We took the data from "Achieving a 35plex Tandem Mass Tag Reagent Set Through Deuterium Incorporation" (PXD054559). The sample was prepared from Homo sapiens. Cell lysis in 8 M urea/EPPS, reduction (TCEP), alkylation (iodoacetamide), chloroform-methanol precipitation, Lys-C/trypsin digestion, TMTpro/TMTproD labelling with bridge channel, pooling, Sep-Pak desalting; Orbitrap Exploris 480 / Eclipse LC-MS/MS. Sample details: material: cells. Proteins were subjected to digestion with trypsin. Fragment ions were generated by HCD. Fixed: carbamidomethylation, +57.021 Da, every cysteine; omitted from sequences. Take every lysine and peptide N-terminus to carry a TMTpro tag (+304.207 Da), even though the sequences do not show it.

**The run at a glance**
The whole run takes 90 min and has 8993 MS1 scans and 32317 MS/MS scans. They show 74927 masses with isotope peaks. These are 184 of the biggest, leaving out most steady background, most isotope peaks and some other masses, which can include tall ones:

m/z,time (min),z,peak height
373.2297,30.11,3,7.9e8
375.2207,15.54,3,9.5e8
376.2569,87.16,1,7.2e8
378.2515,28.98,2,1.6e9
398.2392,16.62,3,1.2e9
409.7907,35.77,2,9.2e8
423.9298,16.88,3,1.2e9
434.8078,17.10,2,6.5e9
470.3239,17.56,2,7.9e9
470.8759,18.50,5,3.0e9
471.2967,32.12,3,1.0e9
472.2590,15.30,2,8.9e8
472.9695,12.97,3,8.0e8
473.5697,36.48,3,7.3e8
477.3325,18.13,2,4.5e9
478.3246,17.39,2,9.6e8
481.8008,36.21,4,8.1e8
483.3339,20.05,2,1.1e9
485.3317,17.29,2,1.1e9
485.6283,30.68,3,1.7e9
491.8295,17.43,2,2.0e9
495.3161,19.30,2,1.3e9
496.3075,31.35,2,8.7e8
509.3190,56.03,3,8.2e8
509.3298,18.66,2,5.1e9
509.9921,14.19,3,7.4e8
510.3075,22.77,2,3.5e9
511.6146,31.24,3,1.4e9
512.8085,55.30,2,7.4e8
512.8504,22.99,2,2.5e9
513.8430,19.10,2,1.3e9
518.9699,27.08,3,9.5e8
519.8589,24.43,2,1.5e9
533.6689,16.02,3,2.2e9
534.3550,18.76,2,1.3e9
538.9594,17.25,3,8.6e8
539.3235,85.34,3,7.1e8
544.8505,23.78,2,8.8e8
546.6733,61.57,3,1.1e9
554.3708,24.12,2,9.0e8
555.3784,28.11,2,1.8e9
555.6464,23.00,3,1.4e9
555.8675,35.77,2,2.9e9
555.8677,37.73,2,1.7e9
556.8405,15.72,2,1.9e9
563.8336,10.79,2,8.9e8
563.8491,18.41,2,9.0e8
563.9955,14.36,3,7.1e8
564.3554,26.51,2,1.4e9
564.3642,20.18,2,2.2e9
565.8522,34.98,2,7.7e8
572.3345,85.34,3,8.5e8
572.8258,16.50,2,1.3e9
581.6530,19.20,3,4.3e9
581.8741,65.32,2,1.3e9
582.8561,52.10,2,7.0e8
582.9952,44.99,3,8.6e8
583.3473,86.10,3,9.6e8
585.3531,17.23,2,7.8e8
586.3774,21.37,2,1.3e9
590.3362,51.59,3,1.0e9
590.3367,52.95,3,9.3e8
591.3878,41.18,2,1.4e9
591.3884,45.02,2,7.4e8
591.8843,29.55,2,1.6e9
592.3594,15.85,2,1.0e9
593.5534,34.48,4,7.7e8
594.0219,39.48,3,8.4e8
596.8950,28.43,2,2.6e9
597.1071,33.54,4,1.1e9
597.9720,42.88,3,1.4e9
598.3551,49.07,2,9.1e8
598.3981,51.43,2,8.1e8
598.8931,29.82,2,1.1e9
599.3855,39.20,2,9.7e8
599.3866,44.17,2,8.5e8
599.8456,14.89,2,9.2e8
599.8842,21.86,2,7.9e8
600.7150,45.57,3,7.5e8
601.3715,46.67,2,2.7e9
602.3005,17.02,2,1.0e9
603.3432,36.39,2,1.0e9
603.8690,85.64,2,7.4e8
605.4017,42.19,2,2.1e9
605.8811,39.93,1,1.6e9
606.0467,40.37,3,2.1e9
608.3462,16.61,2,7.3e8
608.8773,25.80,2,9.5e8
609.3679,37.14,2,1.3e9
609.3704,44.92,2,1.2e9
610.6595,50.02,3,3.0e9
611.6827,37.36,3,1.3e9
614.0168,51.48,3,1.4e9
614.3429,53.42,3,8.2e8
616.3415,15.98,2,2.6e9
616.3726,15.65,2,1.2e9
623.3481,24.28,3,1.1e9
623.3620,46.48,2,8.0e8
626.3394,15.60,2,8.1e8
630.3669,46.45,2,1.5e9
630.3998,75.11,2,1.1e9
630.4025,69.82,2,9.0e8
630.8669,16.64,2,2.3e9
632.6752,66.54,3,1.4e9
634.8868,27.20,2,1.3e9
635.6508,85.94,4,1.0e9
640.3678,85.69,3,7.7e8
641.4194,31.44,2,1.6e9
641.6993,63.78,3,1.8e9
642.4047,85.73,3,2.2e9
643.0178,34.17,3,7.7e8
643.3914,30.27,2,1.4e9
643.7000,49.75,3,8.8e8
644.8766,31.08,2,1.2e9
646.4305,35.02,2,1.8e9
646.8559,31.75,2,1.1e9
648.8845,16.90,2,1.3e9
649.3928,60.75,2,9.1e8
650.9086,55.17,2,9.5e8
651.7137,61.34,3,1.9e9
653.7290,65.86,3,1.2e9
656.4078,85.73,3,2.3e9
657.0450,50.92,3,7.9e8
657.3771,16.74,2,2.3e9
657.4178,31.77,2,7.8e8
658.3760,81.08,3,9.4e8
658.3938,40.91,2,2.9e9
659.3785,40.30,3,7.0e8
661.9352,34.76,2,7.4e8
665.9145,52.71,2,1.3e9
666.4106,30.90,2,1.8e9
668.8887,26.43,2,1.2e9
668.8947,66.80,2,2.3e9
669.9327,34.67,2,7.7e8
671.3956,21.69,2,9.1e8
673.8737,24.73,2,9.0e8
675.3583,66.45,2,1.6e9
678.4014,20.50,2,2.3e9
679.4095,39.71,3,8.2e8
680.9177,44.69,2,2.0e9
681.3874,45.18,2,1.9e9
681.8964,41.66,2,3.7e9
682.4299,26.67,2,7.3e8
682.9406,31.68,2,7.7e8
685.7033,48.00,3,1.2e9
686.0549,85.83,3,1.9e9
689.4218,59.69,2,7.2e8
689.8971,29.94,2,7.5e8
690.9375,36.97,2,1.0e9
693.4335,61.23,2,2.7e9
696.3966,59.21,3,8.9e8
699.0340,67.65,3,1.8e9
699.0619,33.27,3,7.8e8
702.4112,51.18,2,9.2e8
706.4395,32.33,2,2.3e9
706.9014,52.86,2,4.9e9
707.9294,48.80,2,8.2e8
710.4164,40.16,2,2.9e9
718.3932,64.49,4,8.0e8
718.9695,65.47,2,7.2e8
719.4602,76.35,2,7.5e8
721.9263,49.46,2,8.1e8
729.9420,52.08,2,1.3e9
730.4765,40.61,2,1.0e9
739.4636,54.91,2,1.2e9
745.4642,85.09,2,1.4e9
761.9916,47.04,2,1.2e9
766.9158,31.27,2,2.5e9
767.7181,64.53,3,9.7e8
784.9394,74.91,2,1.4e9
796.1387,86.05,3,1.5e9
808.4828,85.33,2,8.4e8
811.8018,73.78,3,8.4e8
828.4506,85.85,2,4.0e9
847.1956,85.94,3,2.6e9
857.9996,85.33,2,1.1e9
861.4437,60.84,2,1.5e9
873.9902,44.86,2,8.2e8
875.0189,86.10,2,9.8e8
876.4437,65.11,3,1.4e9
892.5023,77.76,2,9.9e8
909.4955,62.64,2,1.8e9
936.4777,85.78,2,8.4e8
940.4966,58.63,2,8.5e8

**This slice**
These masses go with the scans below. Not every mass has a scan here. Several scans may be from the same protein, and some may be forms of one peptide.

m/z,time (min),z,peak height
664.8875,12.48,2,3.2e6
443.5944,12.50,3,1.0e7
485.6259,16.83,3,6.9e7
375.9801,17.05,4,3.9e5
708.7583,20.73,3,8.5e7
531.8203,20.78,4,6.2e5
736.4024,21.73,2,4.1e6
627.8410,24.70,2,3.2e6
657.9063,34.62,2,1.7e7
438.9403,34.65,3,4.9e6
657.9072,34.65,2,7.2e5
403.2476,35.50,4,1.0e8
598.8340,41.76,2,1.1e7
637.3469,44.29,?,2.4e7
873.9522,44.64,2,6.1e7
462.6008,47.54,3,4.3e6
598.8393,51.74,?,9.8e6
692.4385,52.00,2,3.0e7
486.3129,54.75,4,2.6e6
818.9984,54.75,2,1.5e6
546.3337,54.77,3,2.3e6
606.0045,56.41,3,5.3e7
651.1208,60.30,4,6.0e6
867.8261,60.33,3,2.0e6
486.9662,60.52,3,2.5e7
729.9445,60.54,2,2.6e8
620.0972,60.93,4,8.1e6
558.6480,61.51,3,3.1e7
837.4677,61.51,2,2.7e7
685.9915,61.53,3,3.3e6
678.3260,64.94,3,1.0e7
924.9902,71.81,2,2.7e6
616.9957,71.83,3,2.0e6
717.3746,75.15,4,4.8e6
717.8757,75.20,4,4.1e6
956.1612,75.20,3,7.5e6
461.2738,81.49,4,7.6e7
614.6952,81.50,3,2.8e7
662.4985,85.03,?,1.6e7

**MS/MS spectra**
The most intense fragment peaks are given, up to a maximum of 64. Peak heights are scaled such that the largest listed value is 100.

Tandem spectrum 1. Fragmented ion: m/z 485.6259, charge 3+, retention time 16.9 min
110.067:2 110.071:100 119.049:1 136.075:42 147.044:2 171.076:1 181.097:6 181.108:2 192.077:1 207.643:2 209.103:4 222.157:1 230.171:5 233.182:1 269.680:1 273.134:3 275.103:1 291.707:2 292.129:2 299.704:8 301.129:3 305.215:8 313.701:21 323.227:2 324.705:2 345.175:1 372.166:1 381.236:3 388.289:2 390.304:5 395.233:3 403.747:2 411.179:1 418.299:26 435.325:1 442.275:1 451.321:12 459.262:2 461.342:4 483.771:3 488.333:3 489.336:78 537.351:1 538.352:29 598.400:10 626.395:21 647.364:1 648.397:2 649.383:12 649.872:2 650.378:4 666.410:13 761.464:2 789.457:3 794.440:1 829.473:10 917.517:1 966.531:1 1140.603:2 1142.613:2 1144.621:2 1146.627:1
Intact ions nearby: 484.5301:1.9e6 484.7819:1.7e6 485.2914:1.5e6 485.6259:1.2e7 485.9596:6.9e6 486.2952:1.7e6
Best match: LAHYQSK
ID confidence: almost certain
Other contenders: none close
Fragment annotation: 110.07 (imm. H) | 136.08 (imm. Y) | 181.11 (int AH-28) | 209.10 (int AH) | 269.68 (y(2)^2) | 273.13 (int HY-28) | 292.13 (int YQ) | 301.13 (int HY) | 305.22 (intact tag) | 313.70 (b(3)^2) | 324.71 (y(3)-18^2) | 372.17 (int AHY) | 390.30 (a(1)) | 395.23 (b(4)^2) | 418.30 (b(1)) | 451.32 (y(1)) | 459.26 (b(5)^2) | 461.34 (a(2)) | 483.77 (y(5)^2) | 489.34 (b(2)) | 538.35 (y(2)) | 598.40 (a(3)) | 626.40 (b(3)) | 648.40 (y(3)-18) | 649.38 (y(3)-17) | 666.41 (y(3)) | 761.46 (a(4)) | 789.46 (b(4)) | 829.47 (y(4)) | 917.52 (b(5)) | 966.53 (y(5))

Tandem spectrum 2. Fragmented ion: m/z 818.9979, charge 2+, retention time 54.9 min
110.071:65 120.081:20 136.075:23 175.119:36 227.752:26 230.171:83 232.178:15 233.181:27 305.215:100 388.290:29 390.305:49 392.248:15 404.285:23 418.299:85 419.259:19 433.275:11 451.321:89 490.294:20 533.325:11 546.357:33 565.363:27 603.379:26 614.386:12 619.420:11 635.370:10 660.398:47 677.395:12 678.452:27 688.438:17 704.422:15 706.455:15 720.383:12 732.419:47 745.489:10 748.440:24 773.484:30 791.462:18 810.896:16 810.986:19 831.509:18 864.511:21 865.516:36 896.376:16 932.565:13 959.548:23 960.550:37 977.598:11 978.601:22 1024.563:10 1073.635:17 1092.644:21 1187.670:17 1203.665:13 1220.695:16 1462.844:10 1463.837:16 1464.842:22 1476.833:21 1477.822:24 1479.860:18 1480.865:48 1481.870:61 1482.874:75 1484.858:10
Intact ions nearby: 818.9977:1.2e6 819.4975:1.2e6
Best match: LQNLGELNK
ID confidence: almost certain
Other contenders: none close
Fragment annotation: 305.22 (intact tag) | 390.31 (a(1)) | 418.30 (b(1)) | 451.32 (y(1)) | 546.36 (b(2)) | 565.36 (y(2)) | 660.40 (b(3)) | 678.45 (y(3)) | 745.49 (a(4)) | 773.48 (b(4)) | 864.51 (y(5)) | 959.55 (b(6)) | 977.60 (y(6)) | 1073.64 (y(7)-18)

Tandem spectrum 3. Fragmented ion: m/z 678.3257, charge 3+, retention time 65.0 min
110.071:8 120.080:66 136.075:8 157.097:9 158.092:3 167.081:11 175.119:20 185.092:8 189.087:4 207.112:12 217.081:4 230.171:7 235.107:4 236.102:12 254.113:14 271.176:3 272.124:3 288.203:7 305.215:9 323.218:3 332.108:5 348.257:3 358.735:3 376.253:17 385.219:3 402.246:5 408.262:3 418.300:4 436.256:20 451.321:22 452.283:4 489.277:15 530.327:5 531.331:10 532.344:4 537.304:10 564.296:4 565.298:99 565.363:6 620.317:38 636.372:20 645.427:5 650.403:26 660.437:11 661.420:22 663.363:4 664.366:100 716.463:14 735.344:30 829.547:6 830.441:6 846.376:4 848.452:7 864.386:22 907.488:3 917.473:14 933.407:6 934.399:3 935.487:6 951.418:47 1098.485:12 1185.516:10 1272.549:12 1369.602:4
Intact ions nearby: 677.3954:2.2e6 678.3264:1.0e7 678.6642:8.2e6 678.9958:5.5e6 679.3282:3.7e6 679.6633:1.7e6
Best match: MEVPSSFSEDMSNIR
ID confidence: almost certain
Other contenders: none close
Fragment annotation: 120.08 (imm. F) | 157.10 (int PS-28) | 158.09 (y(1)-17) | 167.08 (int PS-18) | 175.12 (y(1)) | 185.09 (int PS) | 189.09 (int SE-28) | 207.11 (int SF-28) | 217.08 (int SE) | 235.11 (int SF) | 254.11 (int PSS-18) | 271.18 (y(2)-17) | 272.12 (int PSS) | 288.20 (y(2)) | 305.22 (intact tag) | 332.11 (int SED) | 385.22 (y(3)-17) | 402.25 (y(3)) | 408.26 (a(1)) | 436.26 (b(1)) | 489.28 (y(4)) | 537.30 (a(2)) | 565.30 (b(2)) | 620.32 (y(5)) | 636.37 (a(3)) | 664.37 (b(3)) | 735.34 (y(6)) | 830.44 (b(5)-18) | 846.38 (y(7)-18) | 848.45 (b(5)) | 864.39 (y(7)) | 907.49 (a(6)) | 917.47 (b(6)-18) | 933.41 (y(8)-18) | 934.40 (y(8)-17) | 935.49 (b(6)) | 951.42 (y(8)) | 1098.49 (y(9)) | 1185.52 (y(10)) | 1272.55 (y(11)) | 1369.60 (y(12))

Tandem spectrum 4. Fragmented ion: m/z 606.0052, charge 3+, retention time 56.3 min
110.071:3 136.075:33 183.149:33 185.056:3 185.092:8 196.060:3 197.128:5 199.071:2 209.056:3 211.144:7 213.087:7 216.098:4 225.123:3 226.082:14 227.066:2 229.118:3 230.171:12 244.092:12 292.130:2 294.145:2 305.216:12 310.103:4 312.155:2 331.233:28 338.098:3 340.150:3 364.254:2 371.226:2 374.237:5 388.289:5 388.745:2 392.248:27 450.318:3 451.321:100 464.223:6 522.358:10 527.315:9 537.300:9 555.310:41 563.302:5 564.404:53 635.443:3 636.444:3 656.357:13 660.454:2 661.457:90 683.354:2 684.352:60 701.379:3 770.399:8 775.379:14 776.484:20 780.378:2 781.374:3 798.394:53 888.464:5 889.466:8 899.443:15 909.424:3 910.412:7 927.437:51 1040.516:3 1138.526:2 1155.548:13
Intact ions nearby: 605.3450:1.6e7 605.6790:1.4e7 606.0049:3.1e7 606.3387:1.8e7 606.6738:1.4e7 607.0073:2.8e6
Best match: SYENELDPLK
ID confidence: almost certain
Other contenders: none close
Fragment annotation: 136.08 (imm. Y) | 183.15 (int PL-28) | 185.09 (int DP-28) | 211.14 (int PL) | 213.09 (int DP) | 216.10 (int EN-28) | 226.08 (int EN-18) | 229.12 (int LD) | 244.09 (int EN) | 305.22 (intact tag) | 331.23 (y(3)^2) | 364.25 (a(1)) | 388.75 (y(4)^2) | 392.25 (b(1)) | 451.32 (y(1)) | 527.32 (a(2)) | 537.30 (b(2)-18) | 555.31 (b(2)) | 564.40 (y(2)) | 656.36 (a(3)) | 661.46 (y(3)) | 684.35 (b(3)) | 770.40 (a(4)) | 776.48 (y(4)) | 780.38 (b(4)-18) | 781.37 (b(4)-17) | 798.39 (b(4)) | 899.44 (a(5)) | 909.42 (b(5)-18) | 910.41 (b(5)-17) | 927.44 (b(5)) | 1040.52 (b(6)) | 1138.53 (b(7)-17) | 1155.55 (b(7))

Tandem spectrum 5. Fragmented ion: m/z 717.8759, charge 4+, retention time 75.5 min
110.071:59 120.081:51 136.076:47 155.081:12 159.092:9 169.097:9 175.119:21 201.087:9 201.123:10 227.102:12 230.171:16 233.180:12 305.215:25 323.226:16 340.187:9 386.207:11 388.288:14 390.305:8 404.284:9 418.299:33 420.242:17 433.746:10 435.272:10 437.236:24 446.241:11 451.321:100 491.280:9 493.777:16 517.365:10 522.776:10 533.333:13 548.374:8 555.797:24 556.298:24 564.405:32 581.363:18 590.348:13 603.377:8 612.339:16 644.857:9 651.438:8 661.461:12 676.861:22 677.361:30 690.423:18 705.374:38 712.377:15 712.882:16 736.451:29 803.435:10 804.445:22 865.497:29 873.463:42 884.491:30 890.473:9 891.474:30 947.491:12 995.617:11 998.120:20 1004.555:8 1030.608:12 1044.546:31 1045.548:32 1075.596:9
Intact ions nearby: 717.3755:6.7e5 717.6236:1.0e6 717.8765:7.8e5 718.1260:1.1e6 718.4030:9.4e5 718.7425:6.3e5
Best match: HQNSLPELEAAEAGAPGSGPVDLFR picked at isotope +2
ID confidence: almost certain
Other contenders: none close
Fragment annotation: 110.07 (imm. H) | 120.08 (imm. F) | 175.12 (y(1)) | 305.22 (intact tag) | 340.19 (int LPE) | 386.21 (b(4)^2) | 433.75 (b(5)-18^2) | 435.27 (y(3)) | 491.28 (b(6)^2) | 522.78 (y(10)^2) | 555.80 (b(7)^2) | 556.30 (b(7)^2+i) | 612.34 (b(8)^2) | 676.86 (b(9)^2) | 677.36 (b(9)^2+i) | 712.38 (b(10)^2) | 712.88 (b(10)^2+i) | 803.44 (y(7)) | 804.45 (y(7)+i) | 884.49 (b(5)) | 890.47 (y(8)) | 891.47 (y(8)+i) | 947.49 (y(9)) | 1044.55 (y(10)) | 1045.55 (y(10)+i)

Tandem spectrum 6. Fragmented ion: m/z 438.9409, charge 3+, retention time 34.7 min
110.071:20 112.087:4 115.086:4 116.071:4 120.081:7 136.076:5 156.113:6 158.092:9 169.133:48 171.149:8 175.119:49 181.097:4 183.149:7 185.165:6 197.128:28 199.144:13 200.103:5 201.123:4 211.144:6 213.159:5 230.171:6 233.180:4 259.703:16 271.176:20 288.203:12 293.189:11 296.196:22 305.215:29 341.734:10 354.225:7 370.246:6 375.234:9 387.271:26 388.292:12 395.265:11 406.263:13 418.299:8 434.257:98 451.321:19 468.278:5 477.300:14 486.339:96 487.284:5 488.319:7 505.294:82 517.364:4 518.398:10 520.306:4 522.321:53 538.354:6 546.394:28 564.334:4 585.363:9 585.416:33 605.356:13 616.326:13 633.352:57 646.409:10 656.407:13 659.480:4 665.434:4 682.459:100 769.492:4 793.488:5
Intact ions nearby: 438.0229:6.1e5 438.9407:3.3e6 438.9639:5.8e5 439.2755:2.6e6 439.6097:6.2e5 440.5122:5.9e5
Best match: EAQPVVVIR
ID confidence: almost certain
Other contenders: none close
Fragment annotation: 112.09 (imm. R-17) | 158.09 (y(1)-17) | 169.13 (int PV-28) | 171.15 (int VV-28) | 175.12 (y(1)) | 185.17 (int VI-28) | 197.13 (int PV) | 199.14 (int VV) | 200.10 (int AQ) | 213.16 (int VI) | 271.18 (y(2)-17) | 288.20 (y(2)) | 296.20 (int PVV) | 305.22 (intact tag) | 341.73 (y(6)^2) | 370.25 (y(3)-17) | 387.27 (y(3)) | 395.27 (int PVVV) | 406.26 (a(1)) | 434.26 (b(1)) | 477.30 (a(2)) | 486.34 (y(4)) | 487.28 (b(2)-18) | 505.29 (b(2)) | 605.36 (a(3)) | 616.33 (b(3)-17) | 633.35 (b(3)) | 665.43 (y(6)-17) | 682.46 (y(6)) | 793.49 (y(7)-17)

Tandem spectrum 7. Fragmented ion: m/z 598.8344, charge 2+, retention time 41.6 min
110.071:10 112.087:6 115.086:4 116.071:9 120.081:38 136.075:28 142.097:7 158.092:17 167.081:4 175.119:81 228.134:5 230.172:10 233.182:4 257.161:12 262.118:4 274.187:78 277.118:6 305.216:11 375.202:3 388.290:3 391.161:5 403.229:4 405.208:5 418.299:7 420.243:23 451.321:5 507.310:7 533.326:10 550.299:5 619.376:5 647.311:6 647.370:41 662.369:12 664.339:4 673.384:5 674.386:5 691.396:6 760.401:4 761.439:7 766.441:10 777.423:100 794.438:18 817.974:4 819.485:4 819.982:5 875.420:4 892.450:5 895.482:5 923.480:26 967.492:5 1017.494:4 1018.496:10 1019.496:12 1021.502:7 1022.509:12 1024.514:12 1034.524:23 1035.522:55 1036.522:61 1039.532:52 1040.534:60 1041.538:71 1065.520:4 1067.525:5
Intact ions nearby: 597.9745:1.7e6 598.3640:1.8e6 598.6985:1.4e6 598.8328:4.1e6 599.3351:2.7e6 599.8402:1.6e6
Best match: DLNFEVR
ID confidence: almost certain
Other contenders: none close
Fragment annotation: 112.09 (imm. R-17) | 120.08 (imm. F) | 158.09 (y(1)-17) | 175.12 (y(1)) | 228.13 (int LN) | 257.16 (y(2)-17) | 262.12 (int NF) | 274.19 (y(2)) | 277.12 (int FE) | 305.22 (intact tag) | 375.20 (int LNF) | 391.16 (int NFE) | 403.23 (y(3)) | 420.24 (b(1)) | 533.33 (b(2)) | 550.30 (y(4)) | 619.38 (a(3)) | 647.31 (y(5)-17) | 647.37 (b(3)) | 664.34 (y(5)) | 760.40 (y(6)-17) | 766.44 (a(4)) | 777.42 (y(6)) | 794.44 (b(4)) | 895.48 (a(5)) | 923.48 (b(5))

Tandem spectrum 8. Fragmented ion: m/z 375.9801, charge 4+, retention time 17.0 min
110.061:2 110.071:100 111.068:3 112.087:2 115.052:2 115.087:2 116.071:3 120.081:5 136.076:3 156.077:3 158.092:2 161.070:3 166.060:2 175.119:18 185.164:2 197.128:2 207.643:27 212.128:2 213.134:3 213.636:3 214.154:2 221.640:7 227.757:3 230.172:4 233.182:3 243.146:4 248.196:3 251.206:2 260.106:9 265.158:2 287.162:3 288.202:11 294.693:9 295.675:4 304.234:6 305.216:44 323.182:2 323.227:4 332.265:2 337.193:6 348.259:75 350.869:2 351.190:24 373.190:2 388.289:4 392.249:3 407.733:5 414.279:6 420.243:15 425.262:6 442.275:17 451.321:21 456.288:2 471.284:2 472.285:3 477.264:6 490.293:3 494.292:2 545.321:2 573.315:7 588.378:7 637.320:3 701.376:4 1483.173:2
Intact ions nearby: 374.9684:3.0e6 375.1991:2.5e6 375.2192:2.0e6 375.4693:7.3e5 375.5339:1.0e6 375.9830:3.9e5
Best match: HMQIVHK
ID confidence: almost certain
Other contenders: none close
Fragment annotation: 110.07 (imm. H) | 221.64 (b(1)^2) | 260.11 (int MQ) | 287.16 (b(2)^2) | 294.69 (y(2)^2) | 305.22 (intact tag) | 350.87 (b(6)^3) | 351.19 (b(3)^2) | 373.19 (int MQI) | 407.73 (b(4)^2) | 414.28 (a(1)) | 442.28 (b(1)) | 451.32 (y(1)) | 456.29 (y(5)-17^2) | 545.32 (a(2)) | 573.32 (b(2)) | 588.38 (y(2)) | 701.38 (b(3))

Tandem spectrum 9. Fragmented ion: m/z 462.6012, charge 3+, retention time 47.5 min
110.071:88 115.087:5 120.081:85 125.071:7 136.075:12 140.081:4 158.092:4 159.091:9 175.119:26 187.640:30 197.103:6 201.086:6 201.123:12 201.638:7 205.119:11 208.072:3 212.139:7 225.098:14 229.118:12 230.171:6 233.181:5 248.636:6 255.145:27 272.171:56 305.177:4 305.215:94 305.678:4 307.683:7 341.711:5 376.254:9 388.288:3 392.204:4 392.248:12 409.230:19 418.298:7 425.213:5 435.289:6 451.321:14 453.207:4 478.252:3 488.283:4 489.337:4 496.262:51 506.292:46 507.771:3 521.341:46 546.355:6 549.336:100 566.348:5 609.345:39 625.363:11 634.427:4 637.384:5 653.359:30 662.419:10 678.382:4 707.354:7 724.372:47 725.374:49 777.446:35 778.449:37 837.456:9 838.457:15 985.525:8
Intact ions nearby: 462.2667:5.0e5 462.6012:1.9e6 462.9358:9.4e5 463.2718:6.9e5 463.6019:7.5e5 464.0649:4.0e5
Best match: PFLDLSHPR
ID confidence: almost certain
Other contenders: none close
Fragment annotation: 110.07 (imm. H) | 120.08 (imm. F) | 158.09 (y(1)-17) | 175.12 (y(1)) | 197.10 (int SH-28) | 201.12 (int LS) | 205.12 (y(3)^2) | 225.10 (int SH) | 229.12 (int LD) | 248.64 (y(4)^2) | 255.15 (y(2)-17) | 272.17 (y(2)) | 305.18 (y(5)^2) | 305.22 (intact tag) | 392.20 (y(3)-17) | 409.23 (y(3)) | 453.21 (int DLSH) | 478.25 (y(4)-18) | 496.26 (y(4)) | 521.34 (a(2)) | 549.34 (b(2)) | 609.35 (y(5)) | 634.43 (a(3)) | 662.42 (b(3)) | 724.37 (y(6)) | 777.45 (b(4)) | 837.46 (y(7))

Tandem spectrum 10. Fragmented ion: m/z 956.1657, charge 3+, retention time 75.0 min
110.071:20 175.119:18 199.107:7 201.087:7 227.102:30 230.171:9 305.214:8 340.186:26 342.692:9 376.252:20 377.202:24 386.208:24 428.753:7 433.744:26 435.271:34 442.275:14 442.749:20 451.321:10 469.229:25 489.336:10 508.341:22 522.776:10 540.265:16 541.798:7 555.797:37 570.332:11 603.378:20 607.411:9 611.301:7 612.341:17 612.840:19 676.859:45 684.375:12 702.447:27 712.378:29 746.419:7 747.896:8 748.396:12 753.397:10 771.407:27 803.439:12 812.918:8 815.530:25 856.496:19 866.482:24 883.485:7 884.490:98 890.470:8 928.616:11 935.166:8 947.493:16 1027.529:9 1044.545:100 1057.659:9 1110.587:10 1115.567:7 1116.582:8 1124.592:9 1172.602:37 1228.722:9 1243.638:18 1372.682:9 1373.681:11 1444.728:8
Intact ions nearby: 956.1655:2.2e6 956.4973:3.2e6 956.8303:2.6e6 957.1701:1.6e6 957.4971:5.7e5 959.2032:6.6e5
Best match: HQNSLPELEAAEAGAPGSGPVDLFR
ID confidence: highly likely
Other contenders: none close
Fragment annotation: 110.07 (imm. H) | 175.12 (y(1)) | 199.11 (int PE-28) | 201.09 (int EA) | 227.10 (int PE) | 305.21 (intact tag) | 340.19 (int LPE) | 342.69 (b(3)^2) | 377.20 (b(4)-18^2) | 386.21 (b(4)^2) | 433.74 (b(5)-18^2) | 435.27 (y(3)) | 442.28 (b(1)) | 442.75 (b(5)^2) | 469.23 (int PELE) | 522.78 (y(10)^2) | 540.27 (int PELEA) | 555.80 (b(7)^2) | 570.33 (b(2)) | 611.30 (int PELEAA) | 612.34 (b(8)^2) | 612.84 (b(8)^2+i) | 676.86 (b(9)^2) | 684.38 (b(3)) | 712.38 (b(10)^2) | 746.42 (y(6)) | 747.90 (b(11)^2) | 748.40 (b(11)^2+i) | 753.40 (b(4)-18) | 771.41 (b(4)) | 803.44 (y(7)) | 856.50 (a(5)) | 866.48 (b(5)-18) | 884.49 (b(5)) | 890.47 (y(8)) | 947.49 (y(9)) | 1027.53 (y(10)-17) | 1044.55 (y(10)) | 1110.59 (b(7)) | 1172.60 (y(12)) | 1243.64 (y(13)) | 1372.68 (y(14)) | 1373.68 (y(14)+i)

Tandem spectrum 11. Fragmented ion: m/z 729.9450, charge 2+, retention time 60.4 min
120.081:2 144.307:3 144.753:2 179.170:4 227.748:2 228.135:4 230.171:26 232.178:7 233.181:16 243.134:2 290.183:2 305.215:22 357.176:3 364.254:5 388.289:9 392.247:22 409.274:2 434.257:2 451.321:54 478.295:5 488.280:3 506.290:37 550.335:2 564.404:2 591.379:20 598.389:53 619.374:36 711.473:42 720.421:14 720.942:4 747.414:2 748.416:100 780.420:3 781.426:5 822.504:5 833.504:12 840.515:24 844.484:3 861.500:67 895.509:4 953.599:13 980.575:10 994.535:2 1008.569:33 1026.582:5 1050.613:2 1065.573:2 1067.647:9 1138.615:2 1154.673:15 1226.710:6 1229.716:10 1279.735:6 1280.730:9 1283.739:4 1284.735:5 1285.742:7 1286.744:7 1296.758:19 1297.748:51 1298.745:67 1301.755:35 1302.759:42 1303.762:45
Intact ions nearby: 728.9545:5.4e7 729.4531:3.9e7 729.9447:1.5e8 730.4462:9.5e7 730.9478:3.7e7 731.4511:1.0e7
Best match: SNLELFK
ID confidence: almost certain
Other contenders: none close
Fragment annotation: 120.08 (imm. F) | 228.14 (int NL) | 243.13 (int LE) | 305.22 (intact tag) | 357.18 (int NLE) | 364.25 (a(1)) | 392.25 (b(1)) | 451.32 (y(1)) | 478.30 (a(2)) | 488.28 (b(2)-18) | 506.29 (b(2)) | 591.38 (a(3)) | 598.39 (y(2)) | 619.37 (b(3)) | 711.47 (y(3)) | 720.42 (a(4)) | 720.94 (precursor-18^2) | 748.42 (b(4)) | 822.50 (y(4)-18) | 833.50 (a(5)) | 840.52 (y(4)) | 861.50 (b(5)) | 953.60 (y(5)) | 980.58 (a(6)) | 1008.57 (b(6)) | 1050.61 (y(6)-17) | 1067.65 (y(6))

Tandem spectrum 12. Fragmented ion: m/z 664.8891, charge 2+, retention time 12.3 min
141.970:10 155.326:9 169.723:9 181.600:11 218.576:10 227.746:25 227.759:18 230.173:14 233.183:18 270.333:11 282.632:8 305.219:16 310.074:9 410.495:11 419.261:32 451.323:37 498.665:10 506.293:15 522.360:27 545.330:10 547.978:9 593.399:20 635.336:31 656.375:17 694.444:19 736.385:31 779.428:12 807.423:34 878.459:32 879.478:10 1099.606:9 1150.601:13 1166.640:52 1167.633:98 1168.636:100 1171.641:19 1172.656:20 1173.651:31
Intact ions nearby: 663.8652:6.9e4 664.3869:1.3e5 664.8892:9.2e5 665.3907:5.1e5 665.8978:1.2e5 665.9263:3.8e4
Best match: NSETAAK
ID confidence: almost certain
Other contenders: none close
Fragment annotation: 305.22 (intact tag) | 419.26 (b(1)) | 451.32 (y(1)) | 506.29 (b(2)) | 522.36 (y(2)) | 593.40 (y(3)) | 635.34 (b(3)) | 656.38 (precursor-17^2) | 694.44 (y(4)) | 736.39 (b(4)) | 779.43 (a(5)) | 807.42 (b(5)) | 878.46 (b(6))

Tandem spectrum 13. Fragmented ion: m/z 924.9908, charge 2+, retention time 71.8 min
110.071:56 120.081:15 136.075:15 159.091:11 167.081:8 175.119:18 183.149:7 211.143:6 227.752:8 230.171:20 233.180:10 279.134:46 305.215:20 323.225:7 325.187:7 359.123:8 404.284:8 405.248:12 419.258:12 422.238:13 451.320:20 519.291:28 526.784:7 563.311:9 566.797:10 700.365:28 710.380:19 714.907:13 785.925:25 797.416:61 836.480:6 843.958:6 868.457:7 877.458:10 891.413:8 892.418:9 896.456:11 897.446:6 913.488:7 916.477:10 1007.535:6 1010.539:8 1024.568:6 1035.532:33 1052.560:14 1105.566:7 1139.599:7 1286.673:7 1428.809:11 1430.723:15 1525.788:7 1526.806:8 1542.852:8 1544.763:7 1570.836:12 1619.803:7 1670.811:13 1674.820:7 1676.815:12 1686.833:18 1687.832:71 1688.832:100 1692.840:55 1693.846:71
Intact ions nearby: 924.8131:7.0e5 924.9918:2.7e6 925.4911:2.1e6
Best match: NGSFWRPPPLNPY
ID confidence: almost certain
Other contenders: none close
Fragment annotation: 120.08 (imm. F) | 136.08 (imm. Y) | 159.09 (imm. W) | 279.13 (y(2)) | 305.22 (intact tag) | 325.19 (int PLN) | 405.25 (int PPPL) | 419.26 (b(1)) | 422.24 (int PPLN) | 519.29 (int PPPLN) | 526.78 (b(6)^2) | 563.31 (b(3)) | 566.80 (b(7)-17^2) | 700.37 (y(6)) | 710.38 (b(4)) | 785.93 (b(11)^2) | 797.42 (y(7)) | 896.46 (b(5)) | 916.48 (precursor-17^2) | 1024.57 (a(6)) | 1035.53 (b(6)-17) | 1052.56 (b(6)) | 1139.60 (y(9)) | 1286.67 (y(10)) | 1430.72 (y(12)) | 1542.85 (a(11)) | 1570.84 (b(11))

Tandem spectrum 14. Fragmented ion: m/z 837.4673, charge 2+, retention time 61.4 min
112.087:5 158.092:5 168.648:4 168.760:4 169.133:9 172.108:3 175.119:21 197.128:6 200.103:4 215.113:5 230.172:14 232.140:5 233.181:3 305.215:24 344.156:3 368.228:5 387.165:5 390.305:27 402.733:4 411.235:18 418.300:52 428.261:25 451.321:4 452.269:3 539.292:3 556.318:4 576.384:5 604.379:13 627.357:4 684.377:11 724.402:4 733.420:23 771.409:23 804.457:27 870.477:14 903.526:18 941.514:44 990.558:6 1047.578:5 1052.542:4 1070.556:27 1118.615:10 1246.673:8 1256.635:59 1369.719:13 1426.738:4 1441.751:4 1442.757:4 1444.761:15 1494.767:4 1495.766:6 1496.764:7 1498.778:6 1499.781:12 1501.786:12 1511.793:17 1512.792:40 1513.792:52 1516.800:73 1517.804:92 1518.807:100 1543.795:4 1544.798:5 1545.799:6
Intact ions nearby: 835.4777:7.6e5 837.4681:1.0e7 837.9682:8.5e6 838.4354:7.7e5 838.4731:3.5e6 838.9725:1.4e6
Best match: LWEAVSGAQPVGR
ID confidence: almost certain
Other contenders: none close
Fragment annotation: 112.09 (imm. R-17) | 158.09 (y(1)-17) | 169.13 (int PV-28) | 172.11 (int AQ-28) | 175.12 (y(1)) | 197.13 (int PV) | 200.10 (int AQ) | 215.11 (y(2)-17) | 232.14 (y(2)) | 305.22 (intact tag) | 344.16 (int SGAQ) | 387.17 (int WEA) | 390.31 (a(1)) | 411.24 (y(4)-17) | 418.30 (b(1)) | 428.26 (y(4)) | 539.29 (y(5)-17) | 556.32 (y(5)) | 576.38 (a(2)) | 604.38 (b(2)) | 627.36 (y(6)) | 684.38 (y(7)) | 733.42 (b(3)) | 771.41 (y(8)) | 804.46 (b(4)) | 870.48 (y(9)) | 903.53 (b(5)) | 941.51 (y(10)) | 990.56 (b(6)) | 1047.58 (b(7)) | 1052.54 (y(11)-18) | 1070.56 (y(11)) | 1118.62 (b(8)) | 1246.67 (b(9)) | 1256.64 (y(12))

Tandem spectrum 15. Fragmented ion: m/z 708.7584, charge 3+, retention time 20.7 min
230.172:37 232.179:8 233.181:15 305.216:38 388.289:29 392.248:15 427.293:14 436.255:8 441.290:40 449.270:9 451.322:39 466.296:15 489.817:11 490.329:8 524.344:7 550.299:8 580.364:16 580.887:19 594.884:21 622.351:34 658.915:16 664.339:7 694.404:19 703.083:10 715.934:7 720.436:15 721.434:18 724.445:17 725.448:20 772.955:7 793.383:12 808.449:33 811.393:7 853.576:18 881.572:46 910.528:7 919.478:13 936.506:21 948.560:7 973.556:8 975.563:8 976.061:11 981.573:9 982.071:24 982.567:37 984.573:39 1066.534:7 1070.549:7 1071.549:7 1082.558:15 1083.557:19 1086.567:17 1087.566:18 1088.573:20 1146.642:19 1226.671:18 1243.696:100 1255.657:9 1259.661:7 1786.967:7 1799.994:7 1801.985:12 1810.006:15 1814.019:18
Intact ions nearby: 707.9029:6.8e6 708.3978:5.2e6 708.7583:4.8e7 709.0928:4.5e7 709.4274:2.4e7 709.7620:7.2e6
Best match: SGKPPLQNNEK
ID confidence: almost certain
Other contenders: none close
Fragment annotation: 305.22 (intact tag) | 392.25 (b(1)) | 436.26 (int PPLQ) | 441.29 (b(3)^2) | 449.27 (b(2)) | 451.32 (y(1)) | 489.82 (b(4)^2) | 490.33 (int GK) | 550.30 (int PPLQN) | 580.36 (y(2)) | 594.88 (b(6)^2) | 622.35 (y(8)^2) | 658.92 (b(7)^2) | 664.34 (int PPLQNN) | 694.40 (y(3)) | 703.08 (precursor-17^3) | 715.93 (b(8)^2) | 772.96 (b(9)^2) | 808.45 (y(4)) | 853.58 (a(3)) | 881.57 (b(3)) | 919.48 (y(5)-17) | 936.51 (y(5)) | 1146.64 (y(7)) | 1226.67 (y(8)-17) | 1243.70 (y(8))

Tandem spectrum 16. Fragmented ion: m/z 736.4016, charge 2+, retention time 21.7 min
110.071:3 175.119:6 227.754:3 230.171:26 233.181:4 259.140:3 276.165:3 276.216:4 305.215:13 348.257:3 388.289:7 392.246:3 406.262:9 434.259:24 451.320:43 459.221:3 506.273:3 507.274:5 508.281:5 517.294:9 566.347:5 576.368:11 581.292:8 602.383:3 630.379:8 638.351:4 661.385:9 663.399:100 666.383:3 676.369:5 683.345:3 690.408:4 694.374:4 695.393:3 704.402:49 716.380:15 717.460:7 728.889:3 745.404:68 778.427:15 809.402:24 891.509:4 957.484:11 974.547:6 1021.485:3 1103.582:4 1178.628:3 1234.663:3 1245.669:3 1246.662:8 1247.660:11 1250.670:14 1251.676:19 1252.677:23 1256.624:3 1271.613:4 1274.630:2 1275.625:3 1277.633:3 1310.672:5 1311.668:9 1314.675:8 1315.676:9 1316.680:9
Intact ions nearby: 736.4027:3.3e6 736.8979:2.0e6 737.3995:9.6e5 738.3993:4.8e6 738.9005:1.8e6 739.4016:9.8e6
Best match: EM(+15.99)IDPDK
ID confidence: almost certain
Other contenders: none close
Fragment annotation: 305.22 (intact tag) | 406.26 (a(1)) | 434.26 (b(1)) | 451.32 (y(1)) | 517.29 (b(2)-64) | 566.35 (y(2)) | 581.29 (b(2)) | 630.38 (b(3)-64) | 663.40 (y(3)) | 666.38 (a(3)) | 676.37 (b(3)-18) | 694.37 (b(3)) | 704.40 (precursor-64^2) | 745.40 (b(4)-64) | 778.43 (y(4)) | 809.40 (b(4)) | 891.51 (y(5)) | 957.48 (b(6)-64) | 974.55 (y(6)-64) | 1021.49 (b(6))

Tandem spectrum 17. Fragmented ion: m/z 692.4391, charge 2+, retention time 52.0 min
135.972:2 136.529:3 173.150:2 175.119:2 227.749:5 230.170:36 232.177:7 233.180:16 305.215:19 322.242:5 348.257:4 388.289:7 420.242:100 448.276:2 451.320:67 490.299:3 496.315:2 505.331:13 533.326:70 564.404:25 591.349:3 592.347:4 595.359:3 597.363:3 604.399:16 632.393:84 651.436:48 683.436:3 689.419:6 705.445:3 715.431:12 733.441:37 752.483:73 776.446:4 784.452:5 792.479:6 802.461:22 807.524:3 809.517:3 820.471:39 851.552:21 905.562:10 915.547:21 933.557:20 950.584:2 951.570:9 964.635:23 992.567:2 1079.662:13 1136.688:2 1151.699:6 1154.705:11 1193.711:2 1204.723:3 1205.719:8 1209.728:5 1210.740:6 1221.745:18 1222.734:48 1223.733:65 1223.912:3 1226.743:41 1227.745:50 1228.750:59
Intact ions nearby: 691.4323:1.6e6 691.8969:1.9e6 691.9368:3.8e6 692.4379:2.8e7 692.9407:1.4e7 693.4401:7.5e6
Best match: DLVTSLK
ID confidence: almost certain
Other contenders: none close
Fragment annotation: 305.22 (intact tag) | 420.24 (b(1)) | 451.32 (y(1)) | 505.33 (a(2)) | 533.33 (b(2)) | 564.40 (y(2)) | 604.40 (a(3)) | 632.39 (b(3)) | 651.44 (y(3)) | 683.44 (precursor-18^2) | 705.45 (a(4)) | 715.43 (b(4)-18) | 733.44 (b(4)) | 752.48 (y(4)) | 792.48 (a(5)) | 802.46 (b(5)-18) | 820.47 (b(5)) | 851.55 (y(5)) | 905.56 (a(6)) | 915.55 (b(6)-18) | 933.56 (b(6)) | 964.64 (y(6))

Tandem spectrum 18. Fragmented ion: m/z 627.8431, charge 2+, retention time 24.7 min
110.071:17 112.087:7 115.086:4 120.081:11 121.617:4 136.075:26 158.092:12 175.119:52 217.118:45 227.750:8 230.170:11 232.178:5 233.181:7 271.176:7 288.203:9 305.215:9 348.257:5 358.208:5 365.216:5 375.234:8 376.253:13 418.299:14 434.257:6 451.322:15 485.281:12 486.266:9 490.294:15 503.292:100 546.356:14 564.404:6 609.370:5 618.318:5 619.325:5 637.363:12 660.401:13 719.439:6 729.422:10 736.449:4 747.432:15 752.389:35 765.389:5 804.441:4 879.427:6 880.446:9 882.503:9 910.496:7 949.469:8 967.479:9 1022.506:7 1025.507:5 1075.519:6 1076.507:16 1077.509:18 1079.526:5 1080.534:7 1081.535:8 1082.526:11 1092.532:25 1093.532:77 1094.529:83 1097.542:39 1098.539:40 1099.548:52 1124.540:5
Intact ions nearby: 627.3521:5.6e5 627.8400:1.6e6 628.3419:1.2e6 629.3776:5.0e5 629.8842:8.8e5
Best match: ANFDQSLR
ID confidence: almost certain
Other contenders: none close
Fragment annotation: 112.09 (imm. R-17) | 120.08 (imm. F) | 158.09 (y(1)-17) | 175.12 (y(1)) | 271.18 (y(2)-17) | 288.20 (y(2)) | 305.22 (intact tag) | 348.26 (a(1)) | 358.21 (y(3)-17) | 375.23 (y(3)) | 376.25 (b(1)) | 485.28 (y(4)-18) | 486.27 (y(4)-17) | 490.29 (b(2)) | 503.29 (y(4)) | 609.37 (a(3)) | 618.32 (y(5)) | 619.33 (precursor-17^2) | 637.36 (b(3)) | 752.39 (b(4)) | 765.39 (y(6)) | 879.43 (y(7)) | 880.45 (b(5)) | 949.47 (b(6)-18) | 967.48 (b(6))

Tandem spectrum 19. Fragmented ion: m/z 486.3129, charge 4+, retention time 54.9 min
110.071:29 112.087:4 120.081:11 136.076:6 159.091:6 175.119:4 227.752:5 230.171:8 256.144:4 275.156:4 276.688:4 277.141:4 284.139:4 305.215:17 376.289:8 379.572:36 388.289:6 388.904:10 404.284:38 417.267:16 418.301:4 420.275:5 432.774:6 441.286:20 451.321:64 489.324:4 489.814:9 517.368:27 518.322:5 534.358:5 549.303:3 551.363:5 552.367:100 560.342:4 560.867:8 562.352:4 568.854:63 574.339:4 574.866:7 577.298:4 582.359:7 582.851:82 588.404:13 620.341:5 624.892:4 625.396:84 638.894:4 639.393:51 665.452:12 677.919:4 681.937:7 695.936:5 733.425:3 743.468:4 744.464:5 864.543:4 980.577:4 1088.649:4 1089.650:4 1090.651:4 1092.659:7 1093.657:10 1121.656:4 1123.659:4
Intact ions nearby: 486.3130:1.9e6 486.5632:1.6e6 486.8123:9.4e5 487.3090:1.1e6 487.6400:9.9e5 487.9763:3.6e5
Best match: VLAHRPWLITK
ID confidence: almost certain
Other contenders: none close
Fragment annotation: 110.07 (imm. H) | 112.09 (imm. R-17) | 159.09 (imm. W) | 256.14 (int PW-28) | 276.69 (y(2)^2) | 284.14 (int PW) | 305.22 (intact tag) | 376.29 (a(1)) | 388.90 (b(7)^3) | 404.28 (b(1)) | 432.77 (b(5)-17^2) | 441.29 (b(5)^2) | 451.32 (y(1)) | 489.81 (b(6)^2) | 517.37 (b(2)) | 534.36 (y(2)-18) | 552.37 (y(2)) | 574.34 (b(7)-17^2) | 577.30 (int HRPW) | 582.85 (b(7)^2) | 588.40 (b(3)) | 639.39 (b(8)^2) | 665.45 (y(3)) | 677.92 (y(8)^2) | 695.94 (b(9)^2) | 864.54 (b(5)-17)

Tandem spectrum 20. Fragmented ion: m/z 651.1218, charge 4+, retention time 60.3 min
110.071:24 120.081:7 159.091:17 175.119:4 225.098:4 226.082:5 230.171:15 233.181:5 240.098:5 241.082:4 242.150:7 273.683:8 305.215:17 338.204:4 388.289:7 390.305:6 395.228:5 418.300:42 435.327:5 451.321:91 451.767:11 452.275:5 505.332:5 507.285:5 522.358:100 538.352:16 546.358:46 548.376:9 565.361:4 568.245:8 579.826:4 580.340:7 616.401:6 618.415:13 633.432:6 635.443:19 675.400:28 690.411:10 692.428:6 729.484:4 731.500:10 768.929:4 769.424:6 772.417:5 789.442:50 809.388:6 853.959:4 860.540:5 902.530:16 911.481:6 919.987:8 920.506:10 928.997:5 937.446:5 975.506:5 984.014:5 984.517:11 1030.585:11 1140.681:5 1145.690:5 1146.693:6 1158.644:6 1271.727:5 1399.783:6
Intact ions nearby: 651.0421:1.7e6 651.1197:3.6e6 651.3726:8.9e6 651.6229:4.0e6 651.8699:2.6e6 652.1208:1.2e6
Best match: LQENLQQLQHSTNQLAK
ID confidence: almost certain
Other contenders: none close
Fragment annotation: 110.07 (imm. H) | 225.10 (int HS) | 242.15 (int LQ) | 305.22 (intact tag) | 390.31 (a(1)) | 418.30 (b(1)) | 451.32 (y(1)) | 505.33 (y(2)-17) | 522.36 (y(2)) | 546.36 (b(2)) | 618.42 (y(3)-17) | 635.44 (y(3)) | 675.40 (b(3)) | 768.93 (b(10)^2) | 769.42 (b(10)^2+i) | 772.42 (b(4)-17) | 789.44 (b(4)) | 853.96 (b(12)-18^2) | 902.53 (b(5)) | 911.48 (b(13)-17^2) | 919.99 (b(13)^2) | 975.51 (b(14)-17^2) | 984.01 (b(14)^2) | 984.52 (b(14)^2+i) | 1030.59 (b(6)) | 1158.64 (b(7)) | 1271.73 (b(8)) | 1399.78 (b(9))

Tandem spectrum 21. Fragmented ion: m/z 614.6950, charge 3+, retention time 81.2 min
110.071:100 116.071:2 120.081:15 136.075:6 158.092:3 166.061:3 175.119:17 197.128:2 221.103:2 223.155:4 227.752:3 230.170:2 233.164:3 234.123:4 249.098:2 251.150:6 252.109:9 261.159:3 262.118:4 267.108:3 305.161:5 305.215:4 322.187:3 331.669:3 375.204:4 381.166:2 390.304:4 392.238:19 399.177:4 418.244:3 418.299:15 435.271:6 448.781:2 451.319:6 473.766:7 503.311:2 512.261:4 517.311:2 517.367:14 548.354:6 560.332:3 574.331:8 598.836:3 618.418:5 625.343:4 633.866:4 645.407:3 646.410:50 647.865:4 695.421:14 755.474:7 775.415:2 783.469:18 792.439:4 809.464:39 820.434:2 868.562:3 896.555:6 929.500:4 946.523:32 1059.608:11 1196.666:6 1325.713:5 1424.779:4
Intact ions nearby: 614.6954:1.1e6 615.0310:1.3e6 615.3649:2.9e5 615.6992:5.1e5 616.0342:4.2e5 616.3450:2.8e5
Best match: LVEHLHNFILFR
ID confidence: almost certain
Other contenders: none close
Fragment annotation: 110.07 (imm. H) | 120.08 (imm. F) | 158.09 (y(1)-17) | 175.12 (y(1)) | 223.16 (int HL-28) | 233.16 (int FI-28) | 234.12 (int NF-28) | 249.10 (int EH-18) | 251.15 (int HL) | 252.11 (int HN) | 261.16 (int FI) | 262.12 (int NF) | 267.11 (int EH) | 305.16 (y(2)-17) | 305.22 (intact tag) | 322.19 (y(2)) | 375.20 (int NFI) | 390.30 (a(1)) | 392.24 (b(4)^2) | 399.18 (int HNF) | 418.24 (y(3)-17) | 418.30 (b(1)) | 435.27 (y(3)) | 448.78 (b(5)^2) | 473.77 (y(7)^2) | 512.26 (int LHNF) | 517.31 (b(6)^2) | 517.37 (b(2)) | 548.35 (y(4)) | 574.33 (b(7)^2) | 598.84 (y(9)^2) | 618.42 (a(3)) | 646.41 (b(3)) | 647.87 (b(8)^2) | 695.42 (y(5)) | 755.47 (a(4)) | 783.47 (b(4)) | 792.44 (y(6)-17) | 809.46 (y(6)) | 868.56 (a(5)) | 896.56 (b(5)) | 929.50 (y(7)-17) | 946.52 (y(7)) | 1059.61 (y(8)) | 1196.67 (y(9)) | 1325.71 (y(10)) | 1424.78 (y(11))

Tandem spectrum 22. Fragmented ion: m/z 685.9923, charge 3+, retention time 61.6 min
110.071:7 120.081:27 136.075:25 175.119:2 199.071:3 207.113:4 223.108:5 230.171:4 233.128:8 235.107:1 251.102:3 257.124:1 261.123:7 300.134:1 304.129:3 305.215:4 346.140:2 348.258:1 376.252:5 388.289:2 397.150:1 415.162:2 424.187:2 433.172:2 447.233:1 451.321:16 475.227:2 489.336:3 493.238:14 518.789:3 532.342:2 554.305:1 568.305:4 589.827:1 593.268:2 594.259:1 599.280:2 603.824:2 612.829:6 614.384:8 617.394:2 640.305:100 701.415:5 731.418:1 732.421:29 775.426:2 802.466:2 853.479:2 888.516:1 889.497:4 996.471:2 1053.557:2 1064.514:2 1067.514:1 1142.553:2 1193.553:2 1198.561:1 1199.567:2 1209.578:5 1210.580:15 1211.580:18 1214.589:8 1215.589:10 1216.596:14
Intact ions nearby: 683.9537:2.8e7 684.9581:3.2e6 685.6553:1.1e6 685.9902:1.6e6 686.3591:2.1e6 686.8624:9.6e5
Best match: unknown

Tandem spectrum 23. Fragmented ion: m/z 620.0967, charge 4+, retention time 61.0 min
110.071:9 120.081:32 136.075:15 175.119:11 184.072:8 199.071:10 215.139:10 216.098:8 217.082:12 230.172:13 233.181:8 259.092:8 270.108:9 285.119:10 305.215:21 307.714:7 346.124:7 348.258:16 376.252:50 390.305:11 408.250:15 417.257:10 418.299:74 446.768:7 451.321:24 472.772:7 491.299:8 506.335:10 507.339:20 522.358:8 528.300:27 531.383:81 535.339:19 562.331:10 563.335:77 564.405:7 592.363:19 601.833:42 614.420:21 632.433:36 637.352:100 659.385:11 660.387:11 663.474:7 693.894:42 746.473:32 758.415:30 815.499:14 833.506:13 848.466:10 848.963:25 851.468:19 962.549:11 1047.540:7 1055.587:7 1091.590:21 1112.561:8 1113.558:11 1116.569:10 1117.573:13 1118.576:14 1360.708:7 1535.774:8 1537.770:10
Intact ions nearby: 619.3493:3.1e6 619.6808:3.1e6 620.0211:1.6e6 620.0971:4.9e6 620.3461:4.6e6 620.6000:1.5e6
Best match: LITNSEEIAFYNGNKR
ID confidence: almost certain
Other contenders: none close
Fragment annotation: 120.08 (imm. F) | 136.08 (imm. Y) | 175.12 (y(1)) | 199.07 (int SE-18) | 215.14 (int IT) | 216.10 (int TN) | 217.08 (int SE) | 259.09 (int EE) | 305.22 (intact tag) | 346.12 (int SEE) | 390.31 (a(1)) | 418.30 (b(1)) | 446.77 (y(5)^2) | 528.30 (y(6)^2) | 531.38 (b(2)) | 601.83 (y(7)^2) | 614.42 (b(3)-18) | 632.43 (b(3)) | 637.35 (y(8)^2) | 693.89 (y(9)^2) | 746.47 (b(4)) | 758.42 (y(10)^2) | 815.50 (b(5)-18) | 833.51 (b(5)) | 962.55 (b(6)) | 1055.59 (y(6)) | 1091.59 (b(7))

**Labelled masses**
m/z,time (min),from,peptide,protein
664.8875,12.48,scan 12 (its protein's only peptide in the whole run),NSETAAK,ZFAND1 (rests on one peptide)
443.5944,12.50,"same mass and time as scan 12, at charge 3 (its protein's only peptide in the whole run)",NSETAAK,ZFAND1 (rests on one peptide)
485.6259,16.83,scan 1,LAHYQSK,ZNF346
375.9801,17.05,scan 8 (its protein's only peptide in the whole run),HMQIVHK,ZNF800 (rests on one peptide)
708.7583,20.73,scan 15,SGKPPLQNNEK,ABCD3
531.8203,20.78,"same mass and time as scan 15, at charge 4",SGKPPLQNNEK,ABCD3
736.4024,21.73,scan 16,EM(+15.99)IDPDK,ZNF346
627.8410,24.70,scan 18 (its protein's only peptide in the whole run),ANFDQSLR,LIAS (rests on one peptide)
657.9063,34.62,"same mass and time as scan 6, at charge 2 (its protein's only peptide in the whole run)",EAQPVVVIR,CTU2 (rests on one peptide)
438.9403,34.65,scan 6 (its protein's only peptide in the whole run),EAQPVVVIR,CTU2 (rests on one peptide)
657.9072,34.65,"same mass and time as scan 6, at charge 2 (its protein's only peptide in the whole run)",EAQPVVVIR,CTU2 (rests on one peptide)
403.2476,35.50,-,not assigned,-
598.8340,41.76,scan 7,DLNFEVR,ABCD3
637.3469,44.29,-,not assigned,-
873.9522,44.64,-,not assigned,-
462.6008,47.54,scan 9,PFLDLSHPR,ABCD3
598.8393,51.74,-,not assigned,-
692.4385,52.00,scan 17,DLVTSLK,P4HA1
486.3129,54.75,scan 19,VLAHRPWLITK,SESN1
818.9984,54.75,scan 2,LQNLGELNK,SESN1
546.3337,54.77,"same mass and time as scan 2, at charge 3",LQNLGELNK,SESN1
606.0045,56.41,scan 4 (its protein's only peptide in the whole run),SYENELDPLK,RAD50 (rests on one peptide)
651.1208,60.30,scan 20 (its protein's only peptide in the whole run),LQENLQQLQHSTNQLAK,STX12 (rests on one peptide)
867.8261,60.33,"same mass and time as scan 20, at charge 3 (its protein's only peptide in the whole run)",LQENLQQLQHSTNQLAK,STX12 (rests on one peptide)
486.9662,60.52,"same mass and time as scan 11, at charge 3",SNLELFK,U2SURP
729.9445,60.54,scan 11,SNLELFK,U2SURP
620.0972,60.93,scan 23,LITNSEEIAFYNGNKR,ABCD3
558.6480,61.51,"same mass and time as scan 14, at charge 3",LWEAVSGAQPVGR,ZNF346
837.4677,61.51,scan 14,LWEAVSGAQPVGR,ZNF346
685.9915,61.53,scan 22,not assigned,-
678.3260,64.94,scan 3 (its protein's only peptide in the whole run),MEVPSSFSEDMSNIR,USP34 (rests on one peptide)
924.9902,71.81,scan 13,NGSFWRPPPLNPY,U2SURP
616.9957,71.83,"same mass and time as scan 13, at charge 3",NGSFWRPPPLNPY,U2SURP
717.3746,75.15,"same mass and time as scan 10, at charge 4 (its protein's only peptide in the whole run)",HQNSLPELEAAEAGAPGSGPVDLFR,LENG1 (rests on one peptide)
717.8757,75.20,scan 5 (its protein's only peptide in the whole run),HQNSLPELEAAEAGAPGSGPVDLFR picked at isotope +2,LENG1 (rests on one peptide)
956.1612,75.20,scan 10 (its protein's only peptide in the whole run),HQNSLPELEAAEAGAPGSGPVDLFR,LENG1 (rests on one peptide)
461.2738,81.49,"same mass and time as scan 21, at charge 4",LVEHLHNFILFR,ABCD3
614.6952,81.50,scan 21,LVEHLHNFILFR,ABCD3
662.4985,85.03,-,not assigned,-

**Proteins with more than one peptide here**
- Scans 1, 14 and 16: 3 peptides of Zinc finger protein 346 (ZNF346, Q9UL40). These scans cover residues 44-56, 89-95 and 179-185 of its 294 residues.
- Scans 2 and 19: 2 peptides of Sestrin-1 (SESN1, Q9Y6P5). These scans cover residues 161-180 of its 492 residues.
- Scans 7, 9, 15, 21 and 23: 5 peptides of ATP-binding cassette sub-family D member 3 (ABCD3, P28288). These scans cover residues 40-50, 272-287, 299-310, 336-344 and 458-464 of its 659 residues.
- Scans 11 and 13: 2 peptides of U2 snRNP-associated SURP motif-containing protein (U2SURP, O15042). These scans cover residues 202-208 and 499-511 of its 1029 residues.